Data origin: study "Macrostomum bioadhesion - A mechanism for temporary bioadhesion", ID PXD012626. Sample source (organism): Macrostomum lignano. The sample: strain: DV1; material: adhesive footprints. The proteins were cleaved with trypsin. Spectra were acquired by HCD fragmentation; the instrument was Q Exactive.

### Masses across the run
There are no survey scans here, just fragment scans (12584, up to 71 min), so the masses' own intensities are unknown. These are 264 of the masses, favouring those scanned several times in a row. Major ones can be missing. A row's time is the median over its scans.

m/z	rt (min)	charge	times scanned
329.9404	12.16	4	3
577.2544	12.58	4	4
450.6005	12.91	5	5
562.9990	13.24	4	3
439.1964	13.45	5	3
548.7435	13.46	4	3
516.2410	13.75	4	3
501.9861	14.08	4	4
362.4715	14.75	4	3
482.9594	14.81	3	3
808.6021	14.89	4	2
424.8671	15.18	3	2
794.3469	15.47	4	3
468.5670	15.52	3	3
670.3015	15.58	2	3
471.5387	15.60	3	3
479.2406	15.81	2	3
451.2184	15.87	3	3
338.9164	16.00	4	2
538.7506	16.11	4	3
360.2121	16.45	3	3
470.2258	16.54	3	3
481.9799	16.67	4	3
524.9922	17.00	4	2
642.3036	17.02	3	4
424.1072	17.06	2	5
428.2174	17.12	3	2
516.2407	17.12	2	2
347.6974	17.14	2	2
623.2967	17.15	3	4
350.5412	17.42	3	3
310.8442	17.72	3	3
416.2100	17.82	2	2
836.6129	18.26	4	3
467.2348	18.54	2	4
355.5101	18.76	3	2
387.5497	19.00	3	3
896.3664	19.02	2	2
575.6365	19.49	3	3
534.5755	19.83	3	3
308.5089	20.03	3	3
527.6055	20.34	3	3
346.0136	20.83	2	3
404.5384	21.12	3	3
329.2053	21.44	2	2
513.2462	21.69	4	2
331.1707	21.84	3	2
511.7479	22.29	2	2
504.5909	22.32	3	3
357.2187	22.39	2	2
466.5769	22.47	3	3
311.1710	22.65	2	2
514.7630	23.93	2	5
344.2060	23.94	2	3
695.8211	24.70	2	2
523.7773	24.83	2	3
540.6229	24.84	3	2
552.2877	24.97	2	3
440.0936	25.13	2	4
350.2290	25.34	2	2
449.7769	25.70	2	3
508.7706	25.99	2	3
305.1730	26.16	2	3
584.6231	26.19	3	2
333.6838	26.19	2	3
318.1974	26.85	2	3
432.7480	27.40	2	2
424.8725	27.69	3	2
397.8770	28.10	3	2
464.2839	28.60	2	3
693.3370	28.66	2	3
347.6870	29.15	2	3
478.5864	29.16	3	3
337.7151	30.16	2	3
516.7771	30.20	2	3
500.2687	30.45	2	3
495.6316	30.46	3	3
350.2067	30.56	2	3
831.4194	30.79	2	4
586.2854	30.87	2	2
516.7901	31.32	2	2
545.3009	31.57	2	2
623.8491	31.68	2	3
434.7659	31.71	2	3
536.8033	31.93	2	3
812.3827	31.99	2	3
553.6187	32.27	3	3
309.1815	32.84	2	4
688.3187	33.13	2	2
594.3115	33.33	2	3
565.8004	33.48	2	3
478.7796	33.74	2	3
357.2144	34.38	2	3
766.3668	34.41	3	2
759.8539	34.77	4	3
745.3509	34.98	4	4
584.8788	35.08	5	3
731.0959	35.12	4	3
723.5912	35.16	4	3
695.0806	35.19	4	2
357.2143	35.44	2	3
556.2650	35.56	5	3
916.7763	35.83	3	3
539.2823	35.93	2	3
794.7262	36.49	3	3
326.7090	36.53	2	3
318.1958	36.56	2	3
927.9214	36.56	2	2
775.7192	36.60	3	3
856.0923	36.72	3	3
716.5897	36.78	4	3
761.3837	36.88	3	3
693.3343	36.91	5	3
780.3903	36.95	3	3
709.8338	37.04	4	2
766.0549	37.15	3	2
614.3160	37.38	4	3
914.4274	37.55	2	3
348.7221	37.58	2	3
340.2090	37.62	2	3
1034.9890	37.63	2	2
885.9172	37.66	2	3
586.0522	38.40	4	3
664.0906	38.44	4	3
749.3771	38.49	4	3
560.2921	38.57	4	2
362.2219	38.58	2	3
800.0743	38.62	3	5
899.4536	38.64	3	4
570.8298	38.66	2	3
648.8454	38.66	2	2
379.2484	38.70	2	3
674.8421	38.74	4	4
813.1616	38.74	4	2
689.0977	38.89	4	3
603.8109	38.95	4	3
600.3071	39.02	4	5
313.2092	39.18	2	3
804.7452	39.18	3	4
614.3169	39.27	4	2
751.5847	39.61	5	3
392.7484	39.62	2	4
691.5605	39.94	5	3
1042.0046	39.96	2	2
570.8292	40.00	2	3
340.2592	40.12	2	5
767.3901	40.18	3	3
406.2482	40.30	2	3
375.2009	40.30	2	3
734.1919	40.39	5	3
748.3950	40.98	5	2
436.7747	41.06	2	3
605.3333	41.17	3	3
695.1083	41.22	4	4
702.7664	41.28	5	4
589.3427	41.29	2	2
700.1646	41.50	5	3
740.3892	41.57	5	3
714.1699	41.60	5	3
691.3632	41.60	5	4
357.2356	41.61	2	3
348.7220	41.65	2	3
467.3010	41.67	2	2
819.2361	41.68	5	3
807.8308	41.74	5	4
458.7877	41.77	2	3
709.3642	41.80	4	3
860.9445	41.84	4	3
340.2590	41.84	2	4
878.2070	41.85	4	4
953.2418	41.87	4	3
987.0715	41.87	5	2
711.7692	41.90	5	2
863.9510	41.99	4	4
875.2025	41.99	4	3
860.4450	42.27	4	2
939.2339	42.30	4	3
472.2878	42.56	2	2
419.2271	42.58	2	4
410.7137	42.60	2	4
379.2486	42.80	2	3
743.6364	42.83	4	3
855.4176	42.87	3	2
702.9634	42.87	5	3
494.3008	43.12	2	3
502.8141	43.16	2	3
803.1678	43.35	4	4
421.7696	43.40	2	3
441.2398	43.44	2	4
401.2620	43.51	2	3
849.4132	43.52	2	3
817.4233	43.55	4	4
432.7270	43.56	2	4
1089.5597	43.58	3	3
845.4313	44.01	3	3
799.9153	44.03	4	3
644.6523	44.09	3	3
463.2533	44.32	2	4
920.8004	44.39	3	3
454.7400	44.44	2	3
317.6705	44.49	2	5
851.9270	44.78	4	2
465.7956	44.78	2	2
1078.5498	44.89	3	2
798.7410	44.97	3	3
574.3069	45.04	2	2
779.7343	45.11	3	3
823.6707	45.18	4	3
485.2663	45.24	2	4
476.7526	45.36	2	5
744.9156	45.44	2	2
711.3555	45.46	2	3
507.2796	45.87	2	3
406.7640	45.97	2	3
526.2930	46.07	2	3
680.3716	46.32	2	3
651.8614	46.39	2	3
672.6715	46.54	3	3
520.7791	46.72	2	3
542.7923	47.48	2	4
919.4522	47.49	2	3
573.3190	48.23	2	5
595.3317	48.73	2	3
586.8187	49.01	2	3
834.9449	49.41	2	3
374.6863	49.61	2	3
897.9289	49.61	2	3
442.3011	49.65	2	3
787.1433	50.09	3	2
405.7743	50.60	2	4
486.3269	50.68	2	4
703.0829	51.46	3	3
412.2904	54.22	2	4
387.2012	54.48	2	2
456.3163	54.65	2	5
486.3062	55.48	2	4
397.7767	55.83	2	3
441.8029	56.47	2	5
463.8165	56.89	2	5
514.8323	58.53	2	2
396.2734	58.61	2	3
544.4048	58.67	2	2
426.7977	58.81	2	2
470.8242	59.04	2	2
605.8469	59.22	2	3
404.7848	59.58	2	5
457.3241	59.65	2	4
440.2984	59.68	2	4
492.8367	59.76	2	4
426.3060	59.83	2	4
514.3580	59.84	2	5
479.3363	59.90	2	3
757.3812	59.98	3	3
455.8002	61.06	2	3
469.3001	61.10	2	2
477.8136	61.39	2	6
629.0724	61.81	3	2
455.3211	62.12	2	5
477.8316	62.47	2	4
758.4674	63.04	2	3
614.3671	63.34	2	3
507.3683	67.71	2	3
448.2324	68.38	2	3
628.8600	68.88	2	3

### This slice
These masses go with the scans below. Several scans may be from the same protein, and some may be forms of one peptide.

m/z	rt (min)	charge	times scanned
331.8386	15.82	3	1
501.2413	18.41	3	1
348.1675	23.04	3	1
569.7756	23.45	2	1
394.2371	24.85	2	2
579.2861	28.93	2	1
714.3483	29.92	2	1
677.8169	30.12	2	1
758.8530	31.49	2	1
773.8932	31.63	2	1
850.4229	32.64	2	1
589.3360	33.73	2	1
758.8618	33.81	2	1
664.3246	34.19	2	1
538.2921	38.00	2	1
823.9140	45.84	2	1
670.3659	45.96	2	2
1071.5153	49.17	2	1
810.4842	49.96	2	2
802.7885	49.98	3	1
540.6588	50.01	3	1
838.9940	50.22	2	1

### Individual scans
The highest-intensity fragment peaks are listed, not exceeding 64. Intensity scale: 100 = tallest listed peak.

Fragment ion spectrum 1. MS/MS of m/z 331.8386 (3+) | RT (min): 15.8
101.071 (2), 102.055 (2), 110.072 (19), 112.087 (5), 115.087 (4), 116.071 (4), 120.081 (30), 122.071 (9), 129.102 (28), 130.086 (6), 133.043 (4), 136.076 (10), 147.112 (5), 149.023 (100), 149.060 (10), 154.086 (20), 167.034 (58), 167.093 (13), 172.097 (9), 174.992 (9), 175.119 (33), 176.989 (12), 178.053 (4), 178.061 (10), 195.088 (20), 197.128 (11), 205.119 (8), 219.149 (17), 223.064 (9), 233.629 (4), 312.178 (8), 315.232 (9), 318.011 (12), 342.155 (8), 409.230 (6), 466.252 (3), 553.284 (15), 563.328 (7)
Assignments: 175.12 = y1 +R; 312.18 = y2 +H; 409.23 = y3 +P; 205.12 = y3^2+; 466.25 = y4 +G; 233.63 = y4^2+; 553.28 = y5 +S; 195.09 = b2 +GH; 342.16 = b3 +F; 167.09 = a2; 110.07 = imm. H; 112.09 = imm. R-17; 120.08 = imm. F
Best candidate: GHFVSGPHR
Reliability: firm

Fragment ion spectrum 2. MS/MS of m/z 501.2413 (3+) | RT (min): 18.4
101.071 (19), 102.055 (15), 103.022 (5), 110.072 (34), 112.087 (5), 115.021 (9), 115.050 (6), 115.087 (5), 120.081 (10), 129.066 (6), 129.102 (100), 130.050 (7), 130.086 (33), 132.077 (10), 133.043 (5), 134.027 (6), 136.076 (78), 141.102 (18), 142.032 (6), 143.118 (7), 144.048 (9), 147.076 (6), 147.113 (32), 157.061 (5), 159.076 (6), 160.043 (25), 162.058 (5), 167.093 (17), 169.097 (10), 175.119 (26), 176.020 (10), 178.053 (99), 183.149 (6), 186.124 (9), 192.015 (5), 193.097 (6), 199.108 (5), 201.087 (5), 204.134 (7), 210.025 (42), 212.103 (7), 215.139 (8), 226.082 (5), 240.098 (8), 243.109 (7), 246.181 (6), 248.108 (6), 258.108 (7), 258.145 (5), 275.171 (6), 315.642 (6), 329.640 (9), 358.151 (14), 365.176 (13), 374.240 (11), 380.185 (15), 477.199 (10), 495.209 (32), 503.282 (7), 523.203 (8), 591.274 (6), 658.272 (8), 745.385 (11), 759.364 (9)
Assignments: 147.11 = y1 +K; 246.18 = y2 +V; 374.24 = y4 +GA; 503.28 = y5 +E; 745.39 = y7 +NQ; 358.15 = b2 +YH[+57.0215]; 495.21 = b3 +H; 248.11 = b3^2+; 658.27 = b4 +Y; 329.64 = b4^2+; 129.10 = y1-18; 130.09 = y1-17; 477.20 = b3-18; 240.10 = EGA-18 internal; 258.11 = EGA internal; 101.07 = imm. Q; 102.06 = imm. E; 110.07 = imm. H; 136.08 = imm. Y
Best candidate: YH[+57.0215]HYVNQEGAVK
Reliability: speculative
Other possibilities: [+57.0215]-YHHYVNQEGAVK - speculative
The fragments leave the site open.

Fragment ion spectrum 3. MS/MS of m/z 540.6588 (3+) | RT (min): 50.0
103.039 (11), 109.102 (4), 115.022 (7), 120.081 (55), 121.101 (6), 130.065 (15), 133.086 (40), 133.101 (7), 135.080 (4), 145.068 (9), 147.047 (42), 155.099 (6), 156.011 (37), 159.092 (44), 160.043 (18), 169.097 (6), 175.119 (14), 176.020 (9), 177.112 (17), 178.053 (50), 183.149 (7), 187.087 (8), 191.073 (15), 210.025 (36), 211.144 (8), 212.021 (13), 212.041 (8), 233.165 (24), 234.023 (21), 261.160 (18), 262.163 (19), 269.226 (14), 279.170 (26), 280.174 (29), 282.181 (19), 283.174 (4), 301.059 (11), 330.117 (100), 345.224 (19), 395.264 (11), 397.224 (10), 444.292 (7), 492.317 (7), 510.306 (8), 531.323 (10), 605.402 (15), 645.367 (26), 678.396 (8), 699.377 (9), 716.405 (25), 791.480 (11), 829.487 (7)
Assignments: 175.12 = y1 +R; 345.22 = y3 +VA; 444.29 = y4 +V; 531.32 = y5 +S; 645.37 = y6 +N; 716.41 = y7 +A; 829.49 = y8 +L; 211.14 = b2 +IP; 282.18 = b3 +A; 395.26 = b4 +L; 492.32 = b5 +P; 605.40 = b6 +I; 791.48 = b7 +W; 699.38 = y7-17; 183.15 = a2; 397.22 = PIW internal; 510.31 = LPIW internal; 678.40 = PALPIW internal; 159.09 = imm. W
Best candidate: IPALPIWLANSVVAR
Reliability: firm

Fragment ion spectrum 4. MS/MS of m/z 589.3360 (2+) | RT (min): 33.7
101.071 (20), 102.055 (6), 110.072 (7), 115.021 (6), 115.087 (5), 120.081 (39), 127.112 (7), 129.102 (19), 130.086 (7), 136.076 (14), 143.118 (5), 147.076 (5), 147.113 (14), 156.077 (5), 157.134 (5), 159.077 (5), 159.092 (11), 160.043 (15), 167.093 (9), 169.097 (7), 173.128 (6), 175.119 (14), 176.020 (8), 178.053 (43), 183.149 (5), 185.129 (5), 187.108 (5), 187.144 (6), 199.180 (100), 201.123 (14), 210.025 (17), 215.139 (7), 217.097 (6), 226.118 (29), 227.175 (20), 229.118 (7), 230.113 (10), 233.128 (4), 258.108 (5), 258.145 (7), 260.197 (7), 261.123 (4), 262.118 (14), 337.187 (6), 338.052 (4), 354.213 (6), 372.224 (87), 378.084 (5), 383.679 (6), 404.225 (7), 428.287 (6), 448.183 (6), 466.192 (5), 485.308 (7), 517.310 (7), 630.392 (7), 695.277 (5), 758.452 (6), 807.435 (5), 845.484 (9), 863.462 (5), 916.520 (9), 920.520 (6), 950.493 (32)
Assignments: 147.11 = y1 +K; 372.22 = y3 +PQ; 485.31 = y4 +L; 863.46 = y8; 950.49 = y9 +S; 227.18 = b2 +II; 129.10 = y1-18; 130.09 = y1-17; 258.15 = y2-17; 354.21 = y3-18; 199.18 = a2; 173.13 = IS-28 internal; 201.12 = IS internal; 226.12 = PQ internal; 101.07 = imm. Q; 120.08 = imm. F
Best candidate: IISGSSFLPQK selected as M+1
Reliability: firm

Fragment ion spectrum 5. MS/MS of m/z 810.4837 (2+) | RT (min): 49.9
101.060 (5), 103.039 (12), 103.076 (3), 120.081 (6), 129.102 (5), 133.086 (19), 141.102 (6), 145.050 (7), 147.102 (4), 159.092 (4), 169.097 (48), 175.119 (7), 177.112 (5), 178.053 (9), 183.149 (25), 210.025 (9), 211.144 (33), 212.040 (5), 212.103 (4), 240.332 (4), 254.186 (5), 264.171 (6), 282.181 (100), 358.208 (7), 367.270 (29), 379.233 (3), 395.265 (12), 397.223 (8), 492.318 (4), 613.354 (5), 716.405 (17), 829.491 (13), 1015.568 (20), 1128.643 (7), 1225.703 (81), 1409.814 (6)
Same neutral mass as scan 3, in a different charge state and at about the same time. Shared peaks include that scan's b2, b3, b4, b5, y1, y7 and y8.
Assignments: 175.12 = y1 +R; 716.41 = y7; 829.49 = y8 +L; 1015.57 = y9 +W; 1128.64 = y10 +I; 1225.70 = y11 +P; 613.35 = y11^2+; 1409.81 = y13 +AL; 211.14 = b2 +IP; 282.18 = b3 +A; 395.27 = b4 +L; 492.32 = b5 +P; 264.17 = b3-18; 183.15 = a2; 254.19 = a3; 367.27 = a4; 141.10 = PA-28 internal; 169.10 = PA internal; 379.23 = PALP internal; 397.22 = PIW internal; 159.09 = imm. W
Best candidate: IPALPIWLANSVVAR
Reliability: firm

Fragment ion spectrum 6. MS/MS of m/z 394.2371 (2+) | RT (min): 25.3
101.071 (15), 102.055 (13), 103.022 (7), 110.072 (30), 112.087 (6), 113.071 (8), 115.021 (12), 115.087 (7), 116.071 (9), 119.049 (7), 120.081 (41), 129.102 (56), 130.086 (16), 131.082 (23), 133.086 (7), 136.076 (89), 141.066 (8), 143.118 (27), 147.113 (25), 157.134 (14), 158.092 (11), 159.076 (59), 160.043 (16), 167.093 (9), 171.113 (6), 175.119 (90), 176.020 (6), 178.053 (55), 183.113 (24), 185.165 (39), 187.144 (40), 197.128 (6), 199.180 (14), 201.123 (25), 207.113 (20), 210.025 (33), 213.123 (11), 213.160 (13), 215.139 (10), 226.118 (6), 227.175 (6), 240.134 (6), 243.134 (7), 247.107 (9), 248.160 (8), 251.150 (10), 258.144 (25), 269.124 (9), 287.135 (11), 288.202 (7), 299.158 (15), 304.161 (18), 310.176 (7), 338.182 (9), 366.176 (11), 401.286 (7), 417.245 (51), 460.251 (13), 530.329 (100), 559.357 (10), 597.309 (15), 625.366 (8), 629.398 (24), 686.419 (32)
Assignments: 175.12 = y1 +R; 304.16 = y2 +E; 417.25 = y3 +I; 530.33 = y4 +L; 629.40 = y5 +V; 686.42 = y6 +G; 159.08 = b2 +TG; 258.14 = b3 +V; 158.09 = y1-17; 287.14 = y2-17; 141.07 = b2-18; 240.13 = b3-18; 131.08 = a2; 102.06 = imm. E; 112.09 = imm. R-17
Best candidate: TGVLIER
Reliability: firm

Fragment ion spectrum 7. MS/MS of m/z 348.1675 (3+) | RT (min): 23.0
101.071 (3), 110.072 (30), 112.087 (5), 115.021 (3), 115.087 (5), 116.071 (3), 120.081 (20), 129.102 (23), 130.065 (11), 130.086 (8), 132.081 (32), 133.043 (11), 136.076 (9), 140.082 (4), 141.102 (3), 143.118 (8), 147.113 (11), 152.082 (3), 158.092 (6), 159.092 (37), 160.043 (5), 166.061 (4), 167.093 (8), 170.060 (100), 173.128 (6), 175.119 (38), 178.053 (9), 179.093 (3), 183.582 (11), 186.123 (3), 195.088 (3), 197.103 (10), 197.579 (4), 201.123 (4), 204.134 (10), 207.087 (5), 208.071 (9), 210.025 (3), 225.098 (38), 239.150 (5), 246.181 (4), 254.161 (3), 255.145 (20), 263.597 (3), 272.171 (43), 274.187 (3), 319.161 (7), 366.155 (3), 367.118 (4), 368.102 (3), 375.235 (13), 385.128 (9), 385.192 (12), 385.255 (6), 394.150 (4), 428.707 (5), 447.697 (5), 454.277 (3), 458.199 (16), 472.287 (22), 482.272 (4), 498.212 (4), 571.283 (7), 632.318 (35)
Assignments: 175.12 = y1 +R; 272.17 = y2 +P; 385.26 = y3 +I; 472.29 = y4 +S; 632.32 = y5 +C[+57.0215]; 385.19 = y6^2+ +H; 428.71 = y7^2+ +S; 158.09 = y1-17; 254.16 = y2-18; 255.15 = y2-17; 454.28 = y4-18; 367.12 = SHC[+57.0215]-18 internal; 385.13 = SHC[+57.0215] internal; 498.21 = HC[+57.0215]SI internal; 110.07 = imm. H; 112.09 = imm. R-17; 133.04 = imm. C(cam); 159.09 = imm. W
Best candidate: WSHC[+57.0215]SIPR
Reliability: firm

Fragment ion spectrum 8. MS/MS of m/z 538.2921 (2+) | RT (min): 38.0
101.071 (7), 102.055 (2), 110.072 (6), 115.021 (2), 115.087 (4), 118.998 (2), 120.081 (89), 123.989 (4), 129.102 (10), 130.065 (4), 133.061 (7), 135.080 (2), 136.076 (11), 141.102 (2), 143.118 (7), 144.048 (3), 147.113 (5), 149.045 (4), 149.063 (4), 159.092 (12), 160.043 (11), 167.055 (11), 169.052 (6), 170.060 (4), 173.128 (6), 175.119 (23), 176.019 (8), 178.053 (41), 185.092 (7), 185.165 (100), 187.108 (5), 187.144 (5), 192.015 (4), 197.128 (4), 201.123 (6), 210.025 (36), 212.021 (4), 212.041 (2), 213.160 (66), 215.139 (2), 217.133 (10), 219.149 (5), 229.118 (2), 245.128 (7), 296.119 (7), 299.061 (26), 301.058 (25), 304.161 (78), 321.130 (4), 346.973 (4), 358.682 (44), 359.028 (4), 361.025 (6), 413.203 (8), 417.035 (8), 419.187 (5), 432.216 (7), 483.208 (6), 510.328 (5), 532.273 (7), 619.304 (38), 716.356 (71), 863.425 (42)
Assignments: 175.12 = y1 +R; 304.16 = y2 +E; 419.19 = y3 +D; 532.27 = y4 +L; 619.30 = y5 +S; 716.36 = y6 +P; 358.68 = y6^2+; 863.43 = y7 +F; 432.22 = y7^2+; 213.16 = b2 +LV; 185.17 = a2; 173.13 = SL-28 internal; 185.09 = PS internal; 201.12 = SL internal; 217.13 = FP-28 internal; 229.12 = LD internal; 245.13 = FP internal; 413.20 = PSLD internal; 102.06 = imm. E; 120.08 = imm. F
Best candidate: LVFPSLDER
Reliability: firm

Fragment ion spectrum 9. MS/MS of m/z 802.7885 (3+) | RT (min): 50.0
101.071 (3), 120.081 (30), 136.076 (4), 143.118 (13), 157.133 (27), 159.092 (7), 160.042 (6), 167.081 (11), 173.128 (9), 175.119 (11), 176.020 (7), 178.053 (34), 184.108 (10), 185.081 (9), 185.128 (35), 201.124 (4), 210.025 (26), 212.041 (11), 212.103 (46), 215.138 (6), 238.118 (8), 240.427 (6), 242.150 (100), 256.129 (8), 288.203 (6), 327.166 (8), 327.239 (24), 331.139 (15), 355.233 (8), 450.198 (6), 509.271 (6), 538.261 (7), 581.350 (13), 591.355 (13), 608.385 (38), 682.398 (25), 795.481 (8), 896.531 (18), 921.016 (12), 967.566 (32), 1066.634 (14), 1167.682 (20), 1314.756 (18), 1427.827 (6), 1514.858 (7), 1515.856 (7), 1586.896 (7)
Assignments: 175.12 = y1 +R; 288.20 = y2 +I; 581.35 = y5 +GHV; 682.40 = y6 +T; 795.48 = y7 +L; 896.53 = y8 +T; 967.57 = y9 +A; 1066.63 = y10 +V; 1167.68 = y11 +T; 1314.76 = y12 +F; 1427.83 = y13 +L; 1514.86 = y14 +S; 921.02 = y18^2+; 185.13 = b2 +AL; 242.15 = b3 +G; 355.23 = b4 +L; 157.13 = a2; 327.24 = a4; 173.13 = SL-28 internal; 184.11 = PN-28 internal; 201.12 = SL internal; 212.10 = PN internal; 215.14 = TL internal; 238.12 = PSA-18 internal; 256.13 = PSA internal; 327.17 = PSAA internal; 538.26 = PNPSAA internal; 120.08 = imm. F; 1515.86 = y14 isotope
Best candidate: ALGLPNPSAASLFTVATLTGHVIR
Reliability: firm

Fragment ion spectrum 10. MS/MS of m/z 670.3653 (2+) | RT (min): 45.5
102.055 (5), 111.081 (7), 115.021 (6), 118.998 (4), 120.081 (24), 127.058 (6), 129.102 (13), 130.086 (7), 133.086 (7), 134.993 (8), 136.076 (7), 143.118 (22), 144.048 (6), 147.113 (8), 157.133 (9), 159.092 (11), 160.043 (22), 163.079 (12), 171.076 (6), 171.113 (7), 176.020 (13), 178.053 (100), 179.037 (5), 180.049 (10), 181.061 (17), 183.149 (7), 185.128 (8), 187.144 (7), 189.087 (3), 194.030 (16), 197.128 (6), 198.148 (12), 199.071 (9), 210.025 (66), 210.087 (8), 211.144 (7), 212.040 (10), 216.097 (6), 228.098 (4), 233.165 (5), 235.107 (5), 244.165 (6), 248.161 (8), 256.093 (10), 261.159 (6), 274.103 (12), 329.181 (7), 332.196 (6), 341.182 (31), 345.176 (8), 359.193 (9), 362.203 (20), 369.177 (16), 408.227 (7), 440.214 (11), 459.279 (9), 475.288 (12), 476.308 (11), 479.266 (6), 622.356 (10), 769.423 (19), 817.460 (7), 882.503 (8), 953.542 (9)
Assignments: 147.11 = y1 +K; 248.16 = y2 +T; 362.20 = y3 +N; 475.29 = y4 +I; 622.36 = y5 +F; 769.42 = y6 +F; 882.50 = y7 +I; 953.54 = y8 +A; 274.10 = b3 +ESG; 129.10 = y1-18; 130.09 = y1-17; 345.18 = y3-17; 199.07 = b2-18; 256.09 = b3-18; 369.18 = b4-18; 440.21 = b5-18; 102.06 = a1; 189.09 = a2; 329.18 = INT internal; 332.20 = AIF internal; 408.23 = IFF internal; 479.27 = AIFF internal; 120.08 = imm. F
Best candidate: ESGIAIFFINTK
Reliability: firm

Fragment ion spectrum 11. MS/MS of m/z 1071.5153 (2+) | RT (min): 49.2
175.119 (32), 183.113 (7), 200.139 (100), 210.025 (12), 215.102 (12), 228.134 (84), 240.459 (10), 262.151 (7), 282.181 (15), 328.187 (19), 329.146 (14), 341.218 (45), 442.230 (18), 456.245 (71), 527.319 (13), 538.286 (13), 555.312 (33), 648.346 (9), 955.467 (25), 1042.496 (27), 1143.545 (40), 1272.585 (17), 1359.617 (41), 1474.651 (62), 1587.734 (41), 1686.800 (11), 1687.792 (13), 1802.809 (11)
Assignments: 175.12 = y1 +R; 648.35 = y5; 955.47 = y8 +GSY; 1042.50 = y9 +S; 1143.55 = y10 +T; 1272.59 = y11 +E; 1359.62 = y12 +S; 1474.65 = y13 +D; 1587.73 = y14 +I; 1686.80 = y15 +V; 228.13 = b2 +NL; 341.22 = b3 +L; 456.25 = b4 +D; 555.31 = b5 +V; 538.29 = b5-17; 200.14 = a2; 527.32 = a5; 215.10 = DV internal; 328.19 = LDV internal; 1687.79 = y15 isotope
Best candidate: NLLDVIDSETSGSYC[+57.0215]SLLR
Reliability: good

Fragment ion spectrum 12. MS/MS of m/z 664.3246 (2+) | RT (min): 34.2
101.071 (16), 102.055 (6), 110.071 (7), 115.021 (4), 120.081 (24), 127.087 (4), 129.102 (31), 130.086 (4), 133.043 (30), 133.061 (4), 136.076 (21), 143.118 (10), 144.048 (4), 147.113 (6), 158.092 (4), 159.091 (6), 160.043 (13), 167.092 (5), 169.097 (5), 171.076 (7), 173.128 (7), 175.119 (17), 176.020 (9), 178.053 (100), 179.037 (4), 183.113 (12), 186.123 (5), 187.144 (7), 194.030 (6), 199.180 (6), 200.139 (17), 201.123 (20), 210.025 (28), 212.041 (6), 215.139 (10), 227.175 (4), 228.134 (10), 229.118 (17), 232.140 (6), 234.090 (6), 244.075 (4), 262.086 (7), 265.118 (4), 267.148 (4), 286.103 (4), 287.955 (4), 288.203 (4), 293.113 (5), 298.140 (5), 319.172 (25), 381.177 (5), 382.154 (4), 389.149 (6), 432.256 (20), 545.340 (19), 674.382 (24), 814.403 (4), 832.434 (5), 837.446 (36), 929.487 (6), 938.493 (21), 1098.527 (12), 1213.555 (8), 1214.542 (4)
Assignments: 175.12 = y1 +R; 232.14 = y2 +G; 319.17 = y3 +S; 432.26 = y4 +I; 545.34 = y5 +L; 674.38 = y6 +E; 837.45 = y7 +Y; 938.49 = y8 +T; 1098.53 = y9 +C[+57.0215]; 1213.56 = y10 +D; 229.12 = b2 +LD; 389.15 = b3 +C[+57.0215]; 158.09 = y1-17; 201.12 = a2; 102.06 = imm. E; 133.04 = imm. C(cam); 136.08 = imm. Y
Best candidate: LDC[+57.0215]TYELISGR selected as M+1
Reliability: firm

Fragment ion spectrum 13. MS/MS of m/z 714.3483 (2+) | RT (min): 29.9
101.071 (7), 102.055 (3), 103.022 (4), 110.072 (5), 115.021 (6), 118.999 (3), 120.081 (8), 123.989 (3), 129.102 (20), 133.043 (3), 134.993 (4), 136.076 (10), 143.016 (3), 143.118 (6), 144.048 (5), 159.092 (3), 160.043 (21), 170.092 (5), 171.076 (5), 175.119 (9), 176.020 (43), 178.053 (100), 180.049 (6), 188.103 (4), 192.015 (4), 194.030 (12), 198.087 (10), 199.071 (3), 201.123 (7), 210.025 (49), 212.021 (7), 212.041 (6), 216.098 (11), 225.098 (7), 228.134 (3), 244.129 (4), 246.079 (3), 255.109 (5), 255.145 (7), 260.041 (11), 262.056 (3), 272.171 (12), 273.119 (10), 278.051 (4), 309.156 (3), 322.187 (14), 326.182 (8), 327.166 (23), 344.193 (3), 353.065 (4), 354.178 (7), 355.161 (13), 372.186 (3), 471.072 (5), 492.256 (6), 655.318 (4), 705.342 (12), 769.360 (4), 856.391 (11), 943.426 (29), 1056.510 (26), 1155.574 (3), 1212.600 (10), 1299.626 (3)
Assignments: 175.12 = y1 +R; 272.17 = y2 +P; 492.26 = y4 +GY; 655.32 = y5 +Y; 769.36 = y6 +N; 856.39 = y7 +S; 943.43 = y8 +S; 1056.51 = y9 +L; 1155.57 = y10 +V; 1212.60 = y11 +G; 1299.63 = y12 +S; 216.10 = b2 +QS; 273.12 = b3 +G; 372.19 = b4 +V; 255.15 = y2-17; 198.09 = b2-18; 199.07 = b2-17; 255.11 = b3-18; 354.18 = b4-18; 355.16 = b4-17; 101.07 = a1; 188.10 = a2; 344.19 = a4; 705.34 = precursor-18^2+; 244.13 = SGV internal; 136.08 = imm. Y
Best candidate: QSGVLSSNYGYPR
Reliability: firm

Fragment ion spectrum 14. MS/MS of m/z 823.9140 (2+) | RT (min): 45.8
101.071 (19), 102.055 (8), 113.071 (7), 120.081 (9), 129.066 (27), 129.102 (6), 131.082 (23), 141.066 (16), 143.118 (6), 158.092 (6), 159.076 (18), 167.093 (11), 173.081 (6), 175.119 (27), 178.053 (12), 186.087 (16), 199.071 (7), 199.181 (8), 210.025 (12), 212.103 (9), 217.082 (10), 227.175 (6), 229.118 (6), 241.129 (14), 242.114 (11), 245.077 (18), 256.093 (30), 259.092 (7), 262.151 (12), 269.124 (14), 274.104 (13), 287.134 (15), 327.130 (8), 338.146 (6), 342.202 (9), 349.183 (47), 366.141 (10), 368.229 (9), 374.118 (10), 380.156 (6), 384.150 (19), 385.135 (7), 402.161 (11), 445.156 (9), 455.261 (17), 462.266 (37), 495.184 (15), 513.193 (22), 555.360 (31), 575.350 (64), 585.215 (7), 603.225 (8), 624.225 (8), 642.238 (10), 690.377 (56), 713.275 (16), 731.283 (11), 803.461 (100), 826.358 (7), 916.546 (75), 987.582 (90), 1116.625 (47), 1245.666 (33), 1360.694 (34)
Assignments: 175.12 = y1 +R; 262.15 = y2 +S; 349.18 = y3 +S; 462.27 = y4 +L; 575.35 = y5 +I; 690.38 = y6 +D; 803.46 = y7 +I; 916.55 = y8 +I; 987.58 = y9 +A; 1116.63 = y10 +E; 1245.67 = y11 +E; 1360.69 = y12 +D; 129.07 = b2 +GA; 186.09 = b3 +G; 287.13 = b4 +T; 402.16 = b5 +D; 731.28 = b8 +EEA; 269.12 = b4-18; 384.15 = b5-18; 513.19 = b6-18; 642.24 = b7-18; 713.28 = b8-18; 826.36 = b9-18; 101.07 = a2; 158.09 = a3; 131.08 = GT-28 internal; 141.07 = GT-18 internal; 159.08 = GT internal; 199.07 = TD-18 internal; 199.18 = II-28 internal; 217.08 = TD internal; 227.18 = II internal; 229.12 = ID internal; 245.08 = DE internal; 256.09 = GTD-18 internal; 259.09 = EE internal; 274.10 = GTD internal; 342.20 = IID internal; 374.12 = DEE internal; 445.16 = DEEA internal; 102.06 = imm. E
Best candidate: GAGTDEEAIIDILSSR
Reliability: firm

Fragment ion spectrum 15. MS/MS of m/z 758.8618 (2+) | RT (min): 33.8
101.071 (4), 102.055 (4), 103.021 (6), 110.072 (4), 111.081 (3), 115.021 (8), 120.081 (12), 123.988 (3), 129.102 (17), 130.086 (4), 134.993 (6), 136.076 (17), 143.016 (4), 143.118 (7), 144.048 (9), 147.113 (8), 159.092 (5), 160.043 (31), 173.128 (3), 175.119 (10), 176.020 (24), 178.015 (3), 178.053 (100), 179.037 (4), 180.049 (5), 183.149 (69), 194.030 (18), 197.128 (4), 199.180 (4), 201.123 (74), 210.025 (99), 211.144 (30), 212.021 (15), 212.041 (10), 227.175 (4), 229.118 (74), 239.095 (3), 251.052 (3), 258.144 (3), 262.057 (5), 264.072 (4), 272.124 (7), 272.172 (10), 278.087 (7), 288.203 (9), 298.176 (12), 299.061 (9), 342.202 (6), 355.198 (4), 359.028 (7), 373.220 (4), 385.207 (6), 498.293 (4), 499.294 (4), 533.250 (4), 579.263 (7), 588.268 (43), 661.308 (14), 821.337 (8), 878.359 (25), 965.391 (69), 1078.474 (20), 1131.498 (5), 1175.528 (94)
Assignments: 175.12 = y1 +R; 272.17 = y2 +P; 373.22 = y3 +T; 533.25 = y4 +C[+57.0215]; 661.31 = y6 +GA; 821.34 = y7 +C[+57.0215]; 878.36 = y8 +G; 965.39 = y9 +S; 1078.47 = y10 +L; 1175.53 = y11 +P; 588.27 = y11^2+; 229.12 = b2 +DI; 342.20 = b3 +I; 579.26 = y11-18^2+; 201.12 = a2; 183.15 = IP-28 internal; 199.18 = II-28 internal; 211.14 = IP internal; 227.18 = II internal; 258.14 = LSG internal; 298.18 = PLS internal; 355.20 = PLSG internal
Best candidate: DIIPLSGC[+57.0215]GAC[+57.0215]TPR
Reliability: firm

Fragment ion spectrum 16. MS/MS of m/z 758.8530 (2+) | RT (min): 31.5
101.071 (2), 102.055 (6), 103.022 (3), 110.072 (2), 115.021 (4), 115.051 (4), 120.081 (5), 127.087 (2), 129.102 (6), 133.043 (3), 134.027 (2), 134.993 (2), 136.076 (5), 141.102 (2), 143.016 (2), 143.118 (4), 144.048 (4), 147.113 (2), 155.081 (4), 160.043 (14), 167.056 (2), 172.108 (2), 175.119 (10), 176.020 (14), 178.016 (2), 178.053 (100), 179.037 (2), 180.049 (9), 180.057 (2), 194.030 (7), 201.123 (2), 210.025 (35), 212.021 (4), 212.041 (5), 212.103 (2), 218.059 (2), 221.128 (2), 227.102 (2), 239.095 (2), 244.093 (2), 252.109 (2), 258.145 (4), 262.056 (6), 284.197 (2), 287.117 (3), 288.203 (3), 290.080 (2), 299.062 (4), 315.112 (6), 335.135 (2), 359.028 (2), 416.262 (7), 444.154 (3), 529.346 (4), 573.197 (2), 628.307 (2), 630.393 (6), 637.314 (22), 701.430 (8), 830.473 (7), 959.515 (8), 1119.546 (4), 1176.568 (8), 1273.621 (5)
Assignments: 175.12 = y1 +R; 288.20 = y2 +L; 416.26 = y4 +GA; 529.35 = y5 +L; 630.39 = y6 +T; 701.43 = y7 +A; 830.47 = y8 +E; 959.52 = y9 +E; 1119.55 = y10 +C[+57.0215]; 1176.57 = y11 +G; 1273.62 = y12 +P; 637.31 = y12^2+; 115.05 = b2 +GG; 244.09 = b3 +E; 628.31 = y12-18^2+; 315.11 = PGC[+57.0215] internal; 444.15 = EPGC[+57.0215] internal; 573.20 = PGC[+57.0215]EE internal; 102.06 = imm. E; 133.04 = imm. C(cam)
Best candidate: GGEPGC[+57.0215]EEATLGALR
Reliability: firm

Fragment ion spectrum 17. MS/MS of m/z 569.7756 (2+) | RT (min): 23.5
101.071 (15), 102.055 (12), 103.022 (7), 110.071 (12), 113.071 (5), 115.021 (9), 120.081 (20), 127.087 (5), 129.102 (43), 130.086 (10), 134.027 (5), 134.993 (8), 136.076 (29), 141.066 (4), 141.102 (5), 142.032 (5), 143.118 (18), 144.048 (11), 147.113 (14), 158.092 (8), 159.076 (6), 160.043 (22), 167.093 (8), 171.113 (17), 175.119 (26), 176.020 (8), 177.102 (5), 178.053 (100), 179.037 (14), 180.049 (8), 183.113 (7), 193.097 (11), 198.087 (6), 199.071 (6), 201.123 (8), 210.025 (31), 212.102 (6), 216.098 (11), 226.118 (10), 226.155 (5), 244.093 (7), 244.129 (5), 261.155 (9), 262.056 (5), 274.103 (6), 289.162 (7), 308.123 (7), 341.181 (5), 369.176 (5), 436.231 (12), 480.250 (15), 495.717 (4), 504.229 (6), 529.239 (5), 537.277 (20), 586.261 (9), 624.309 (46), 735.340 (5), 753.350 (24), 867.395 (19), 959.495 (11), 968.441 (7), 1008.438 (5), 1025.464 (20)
Assignments: 175.12 = y1 +R; 289.16 = y2 +N; 436.23 = y3 +F; 537.28 = y4 +T; 624.31 = y5 +S; 753.35 = y6 +E; 867.40 = y7 +N; 968.44 = y8 +T; 1025.46 = y9 +G; 171.11 = b2 +LG; 158.09 = y1-17; 735.34 = y6-18; 1008.44 = y9-17; 504.23 = y9-18^2+; 369.18 = b4-17; 143.12 = a2; 102.06 = imm. E; 120.08 = imm. F
Best candidate: LGTNESTFNR
Reliability: firm

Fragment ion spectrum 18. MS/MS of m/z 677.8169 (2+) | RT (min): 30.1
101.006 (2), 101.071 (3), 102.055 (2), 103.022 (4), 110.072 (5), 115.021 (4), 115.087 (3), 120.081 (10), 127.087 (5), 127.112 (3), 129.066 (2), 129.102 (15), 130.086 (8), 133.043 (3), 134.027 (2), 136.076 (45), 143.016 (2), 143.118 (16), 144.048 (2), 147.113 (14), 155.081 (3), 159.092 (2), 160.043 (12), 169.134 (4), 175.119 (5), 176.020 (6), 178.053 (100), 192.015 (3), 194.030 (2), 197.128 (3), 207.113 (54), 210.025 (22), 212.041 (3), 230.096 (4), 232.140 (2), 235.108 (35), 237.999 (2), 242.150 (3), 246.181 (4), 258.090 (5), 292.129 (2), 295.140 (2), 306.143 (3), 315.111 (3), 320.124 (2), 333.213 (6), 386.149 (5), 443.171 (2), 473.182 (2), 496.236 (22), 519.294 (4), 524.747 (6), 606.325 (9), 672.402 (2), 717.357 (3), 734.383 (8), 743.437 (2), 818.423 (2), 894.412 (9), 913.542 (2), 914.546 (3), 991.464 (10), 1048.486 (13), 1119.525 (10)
Assignments: 147.11 = y1 +K; 246.18 = y2 +V; 333.21 = y3 +S; 519.29 = y4 +W; 606.33 = y5 +S; 734.38 = y6 +Q; 894.41 = y7 +C[+57.0215]; 991.46 = y8 +P; 496.24 = y8^2+; 1048.49 = y9 +G; 524.75 = y9^2+; 1119.53 = y10 +A; 235.11 = b2 +AY; 306.14 = b3 +A; 129.10 = y1-18; 130.09 = y1-17; 717.36 = y6-17; 207.11 = a2; 127.09 = GP-28 internal; 129.07 = AG internal; 155.08 = GP internal; 230.10 = PC[+57.0215]-28 internal; 258.09 = PC[+57.0215] internal; 292.13 = YAG internal; 315.11 = GPC[+57.0215] internal; 386.15 = PC[+57.0215]Q internal; 443.17 = GPC[+57.0215]Q internal; 473.18 = PC[+57.0215]QS internal; 101.07 = imm. Q; 133.04 = imm. C(cam); 136.08 = imm. Y; 159.09 = imm. W
Best candidate: AYAGPC[+57.0215]QSWSVK selected as M+1
Reliability: firm

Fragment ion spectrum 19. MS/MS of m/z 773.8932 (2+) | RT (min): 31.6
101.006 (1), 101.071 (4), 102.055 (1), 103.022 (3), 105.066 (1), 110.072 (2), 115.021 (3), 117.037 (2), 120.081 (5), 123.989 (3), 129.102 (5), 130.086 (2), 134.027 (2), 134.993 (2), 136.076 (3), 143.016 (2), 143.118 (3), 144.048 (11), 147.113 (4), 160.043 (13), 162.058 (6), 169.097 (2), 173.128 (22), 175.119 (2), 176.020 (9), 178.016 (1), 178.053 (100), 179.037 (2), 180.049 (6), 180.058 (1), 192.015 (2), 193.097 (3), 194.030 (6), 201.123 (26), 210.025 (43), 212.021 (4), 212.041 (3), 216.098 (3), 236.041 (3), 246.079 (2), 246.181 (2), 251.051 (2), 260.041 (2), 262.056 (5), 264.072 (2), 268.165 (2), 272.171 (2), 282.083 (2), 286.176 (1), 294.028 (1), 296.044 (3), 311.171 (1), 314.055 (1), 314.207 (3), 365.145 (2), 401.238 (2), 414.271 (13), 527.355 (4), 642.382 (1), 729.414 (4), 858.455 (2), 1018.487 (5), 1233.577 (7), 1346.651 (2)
Assignments: 147.11 = y1 +K; 246.18 = y2 +V; 414.27 = y4 +PA; 527.36 = y5 +L; 642.38 = y6 +D; 729.41 = y7 +S; 858.46 = y8 +E; 1018.49 = y9 +C[+57.0215]; 1233.58 = y11 +SQ; 1346.65 = y12 +I; 201.12 = b2 +TV; 314.21 = b3 +I; 401.24 = b4 +S; 129.10 = y1-18; 130.09 = y1-17; 173.13 = a2; 268.17 = PAV internal; 101.07 = imm. Q; 102.06 = imm. E
Best candidate: TVISQC[+57.0215]ESDLPAVK
Reliability: firm

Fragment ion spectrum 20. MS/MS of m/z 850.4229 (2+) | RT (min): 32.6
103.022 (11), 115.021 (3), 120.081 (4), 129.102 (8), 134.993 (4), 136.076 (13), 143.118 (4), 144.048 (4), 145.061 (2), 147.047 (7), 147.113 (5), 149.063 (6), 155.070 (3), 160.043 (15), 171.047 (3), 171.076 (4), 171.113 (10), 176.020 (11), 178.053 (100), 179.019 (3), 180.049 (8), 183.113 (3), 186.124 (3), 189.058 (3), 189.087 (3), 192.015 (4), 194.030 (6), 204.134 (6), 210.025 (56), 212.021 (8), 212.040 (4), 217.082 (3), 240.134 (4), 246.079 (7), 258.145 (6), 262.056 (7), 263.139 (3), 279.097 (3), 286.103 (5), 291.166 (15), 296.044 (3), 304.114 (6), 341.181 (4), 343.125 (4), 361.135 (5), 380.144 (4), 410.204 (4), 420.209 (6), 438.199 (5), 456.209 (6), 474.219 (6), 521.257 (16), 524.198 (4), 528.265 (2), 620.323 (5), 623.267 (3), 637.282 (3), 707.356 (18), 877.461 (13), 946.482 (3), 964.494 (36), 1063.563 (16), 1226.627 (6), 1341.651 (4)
Assignments: 147.11 = y1 +K; 204.13 = y2 +G; 291.17 = y3 +S; 420.21 = y4 +E; 521.26 = y5 +T; 620.32 = y6 +V; 707.36 = y7 +S; 877.46 = y9 +GI; 964.49 = y10 +S; 1063.56 = y11 +V; 1226.63 = y12 +Y; 1341.65 = y13 +D; 171.11 = b2 +LG; 258.15 = b3 +S; 474.22 = b5 +TD; 637.28 = b6 +Y; 129.10 = y1-18; 186.12 = y2-18; 946.48 = y10-18; 240.13 = b3-18; 341.18 = b4-18; 456.21 = b5-18; 143.12 = a2; 286.10 = STD-18 internal; 304.11 = STD internal; 361.14 = GSTD internal; 380.14 = TDY internal; 136.08 = imm. Y
Best candidate: LGSTDYVSGISVTESGK
Reliability: firm

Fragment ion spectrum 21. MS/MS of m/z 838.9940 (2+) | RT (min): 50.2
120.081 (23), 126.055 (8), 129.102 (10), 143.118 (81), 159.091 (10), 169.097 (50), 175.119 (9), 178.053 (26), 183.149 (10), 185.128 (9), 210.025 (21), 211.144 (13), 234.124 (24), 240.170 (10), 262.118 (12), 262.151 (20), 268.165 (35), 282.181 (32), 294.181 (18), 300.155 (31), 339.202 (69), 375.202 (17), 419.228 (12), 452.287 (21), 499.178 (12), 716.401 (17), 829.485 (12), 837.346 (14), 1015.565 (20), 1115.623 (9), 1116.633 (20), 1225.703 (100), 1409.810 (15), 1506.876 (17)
Relative to scan 3, this peptide measures about 57.02 Da heavier. The peaks in common include that scan's y1, y7 and y8. Shifted by that mass: scan 3's b2 to 268.17, b3 to 339.20, b4 to 452.29.
Assignments: 175.12 = y1 +R; 716.40 = y7; 829.49 = y8 +L; 1015.57 = y9 +W; 1225.70 = y11 +PI; 1409.81 = y13 +AL; 1506.88 = y14 +P; 268.17 = b2 +[+57.0215]-IP; 339.20 = b3 +A; 452.29 = b4 +L; 143.12 = a1; 240.17 = a2; 169.10 = PA internal; 183.15 = LP-28 internal; 185.13 = AL internal; 211.14 = LP internal; 282.18 = PAL internal; 159.09 = imm. W
Best candidate: [+57.0215]-IPALPIWLANSVVAR
Reliability: good

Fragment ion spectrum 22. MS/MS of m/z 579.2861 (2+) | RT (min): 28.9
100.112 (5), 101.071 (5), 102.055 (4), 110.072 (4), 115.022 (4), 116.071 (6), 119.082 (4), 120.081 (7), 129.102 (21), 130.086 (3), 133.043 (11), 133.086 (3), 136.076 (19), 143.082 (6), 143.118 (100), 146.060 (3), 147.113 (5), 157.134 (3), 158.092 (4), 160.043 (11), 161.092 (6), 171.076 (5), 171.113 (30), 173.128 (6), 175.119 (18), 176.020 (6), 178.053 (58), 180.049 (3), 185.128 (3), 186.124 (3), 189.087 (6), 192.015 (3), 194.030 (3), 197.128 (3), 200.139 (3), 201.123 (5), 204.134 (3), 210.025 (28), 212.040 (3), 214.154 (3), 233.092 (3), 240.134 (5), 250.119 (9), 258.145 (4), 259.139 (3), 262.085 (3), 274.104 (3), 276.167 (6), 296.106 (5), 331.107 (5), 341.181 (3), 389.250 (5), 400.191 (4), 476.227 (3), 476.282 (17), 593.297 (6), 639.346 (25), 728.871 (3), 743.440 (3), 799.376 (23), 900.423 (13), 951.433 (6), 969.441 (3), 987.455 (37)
Assignments: 175.12 = y1 +R; 276.17 = y2 +T; 389.25 = y3 +L; 476.28 = y4 +S; 639.35 = y5 +Y; 799.38 = y6 +C[+57.0215]; 400.19 = y6^2+; 900.42 = y7 +T; 987.46 = y8 +S; 171.11 = b2 +GI; 258.15 = b3 +S; 158.09 = y1-17; 259.14 = y2-17; 969.44 = y8-18; 240.13 = b3-18; 341.18 = b4-18; 143.12 = a2; 161.09 = ST-28 internal; 171.08 = ST-18 internal; 173.13 = IS-28 internal; 189.09 = ST internal; 201.12 = IS internal; 262.09 = TC[+57.0215] internal; 133.04 = imm. C(cam); 136.08 = imm. Y
Best candidate: GISTC[+57.0215]YSLTR
Reliability: firm

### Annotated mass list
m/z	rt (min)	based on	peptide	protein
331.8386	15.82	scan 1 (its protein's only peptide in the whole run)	GHFVSGPHR	Uncharacterized protein (A0A267E028) (rests on one peptide)
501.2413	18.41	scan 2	YH[+57.0215]HYVNQEGAVK (only a guess)	MACPF domain-containing protein (A0A267FHC7), if the peptide is right
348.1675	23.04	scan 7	WSHC[+57.0215]SIPR	MACPF domain-containing protein (A0A267FHC7)
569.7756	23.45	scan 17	LGTNESTFNR	Annexin (A0A1I8JGD2)
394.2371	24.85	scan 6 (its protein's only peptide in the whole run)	TGVLIER	RIB43A-like with coiled-coils protein 2 (A0A267E4H6) (rests on one peptide)
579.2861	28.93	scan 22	GISTC[+57.0215]YSLTR	Integrase catalytic domain-containing protein (A0A1I8IW35)
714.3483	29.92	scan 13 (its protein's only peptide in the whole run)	QSGVLSSNYGYPR	CUB domain-containing protein (A0A267G912) (rests on one peptide)
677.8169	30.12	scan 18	AYAGPC[+57.0215]QSWSVK selected as M+1	MACPF domain-containing protein (A0A267FHC7)
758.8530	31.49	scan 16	GGEPGC[+57.0215]EEATLGALR	MACPF domain-containing protein (A0A267FHC7)
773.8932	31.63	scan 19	TVISQC[+57.0215]ESDLPAVK	Annexin (A0A1I8JGD2)
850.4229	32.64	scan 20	LGSTDYVSGISVTESGK	MACPF domain-containing protein (A0A267FHC7)
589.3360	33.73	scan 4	IISGSSFLPQK selected as M+1	MACPF domain-containing protein (A0A267FHC7)
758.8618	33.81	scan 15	DIIPLSGC[+57.0215]GAC[+57.0215]TPR	Integrase catalytic domain-containing protein (A0A1I8IW35)
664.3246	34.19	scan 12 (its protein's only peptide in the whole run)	LDC[+57.0215]TYELISGR selected as M+1	CUB domain-containing protein (A0A267G912) (rests on one peptide)
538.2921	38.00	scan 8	LVFPSLDER	K Homology domain-containing protein (A0A267FWT4)
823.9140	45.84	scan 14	GAGTDEEAIIDILSSR	Annexin (A0A1I8JGD2)
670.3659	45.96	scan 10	ESGIAIFFINTK	MACPF domain-containing protein (A0A267FHC7)
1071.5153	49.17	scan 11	NLLDVIDSETSGSYC[+57.0215]SLLR	Annexin (A0A1I8JGD2)
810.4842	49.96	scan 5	IPALPIWLANSVVAR	MACPF domain-containing protein (A0A267FHC7)
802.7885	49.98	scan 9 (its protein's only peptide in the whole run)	ALGLPNPSAASLFTVATLTGHVIR	Uncharacterized protein (A0A267EEY4) (rests on one peptide)
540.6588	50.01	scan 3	IPALPIWLANSVVAR	MACPF domain-containing protein (A0A267FHC7)
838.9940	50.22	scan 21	[+57.0215]-IPALPIWLANSVVAR	MACPF domain-containing protein (A0A267FHC7)

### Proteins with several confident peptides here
- Scans 3, 4, 5, 7, 10, 16, 18, 20 and 21: 7 peptides of MACPF domain-containing protein (BOX15_Mlig027585g1, A0A267FHC7). These scans cover residues 94-104, 477-488, 678-692, 797-811, 1526-1537, 1586-1593 and 1604-1620 of its 1685 residues. Scan 2 may belong here too.
- Scans 11, 14, 17 and 19: 4 peptides of Annexin (A0A1I8JGD2). These scans cover residues 97-112, 182-191, 215-233 and 267-280 of its 314 residues.
- Scans 12 and 13: 2 peptides of CUB domain-containing protein (BOX15_Mlig018739g2, A0A267G912). These scans cover residues 28-40 and 50-60 of its 173 residues.
- Scans 15 and 22: 2 peptides of Integrase catalytic domain-containing protein (A0A1I8IW35). These scans cover residues 1295-1304 and 1313-1326 of its 1394 residues.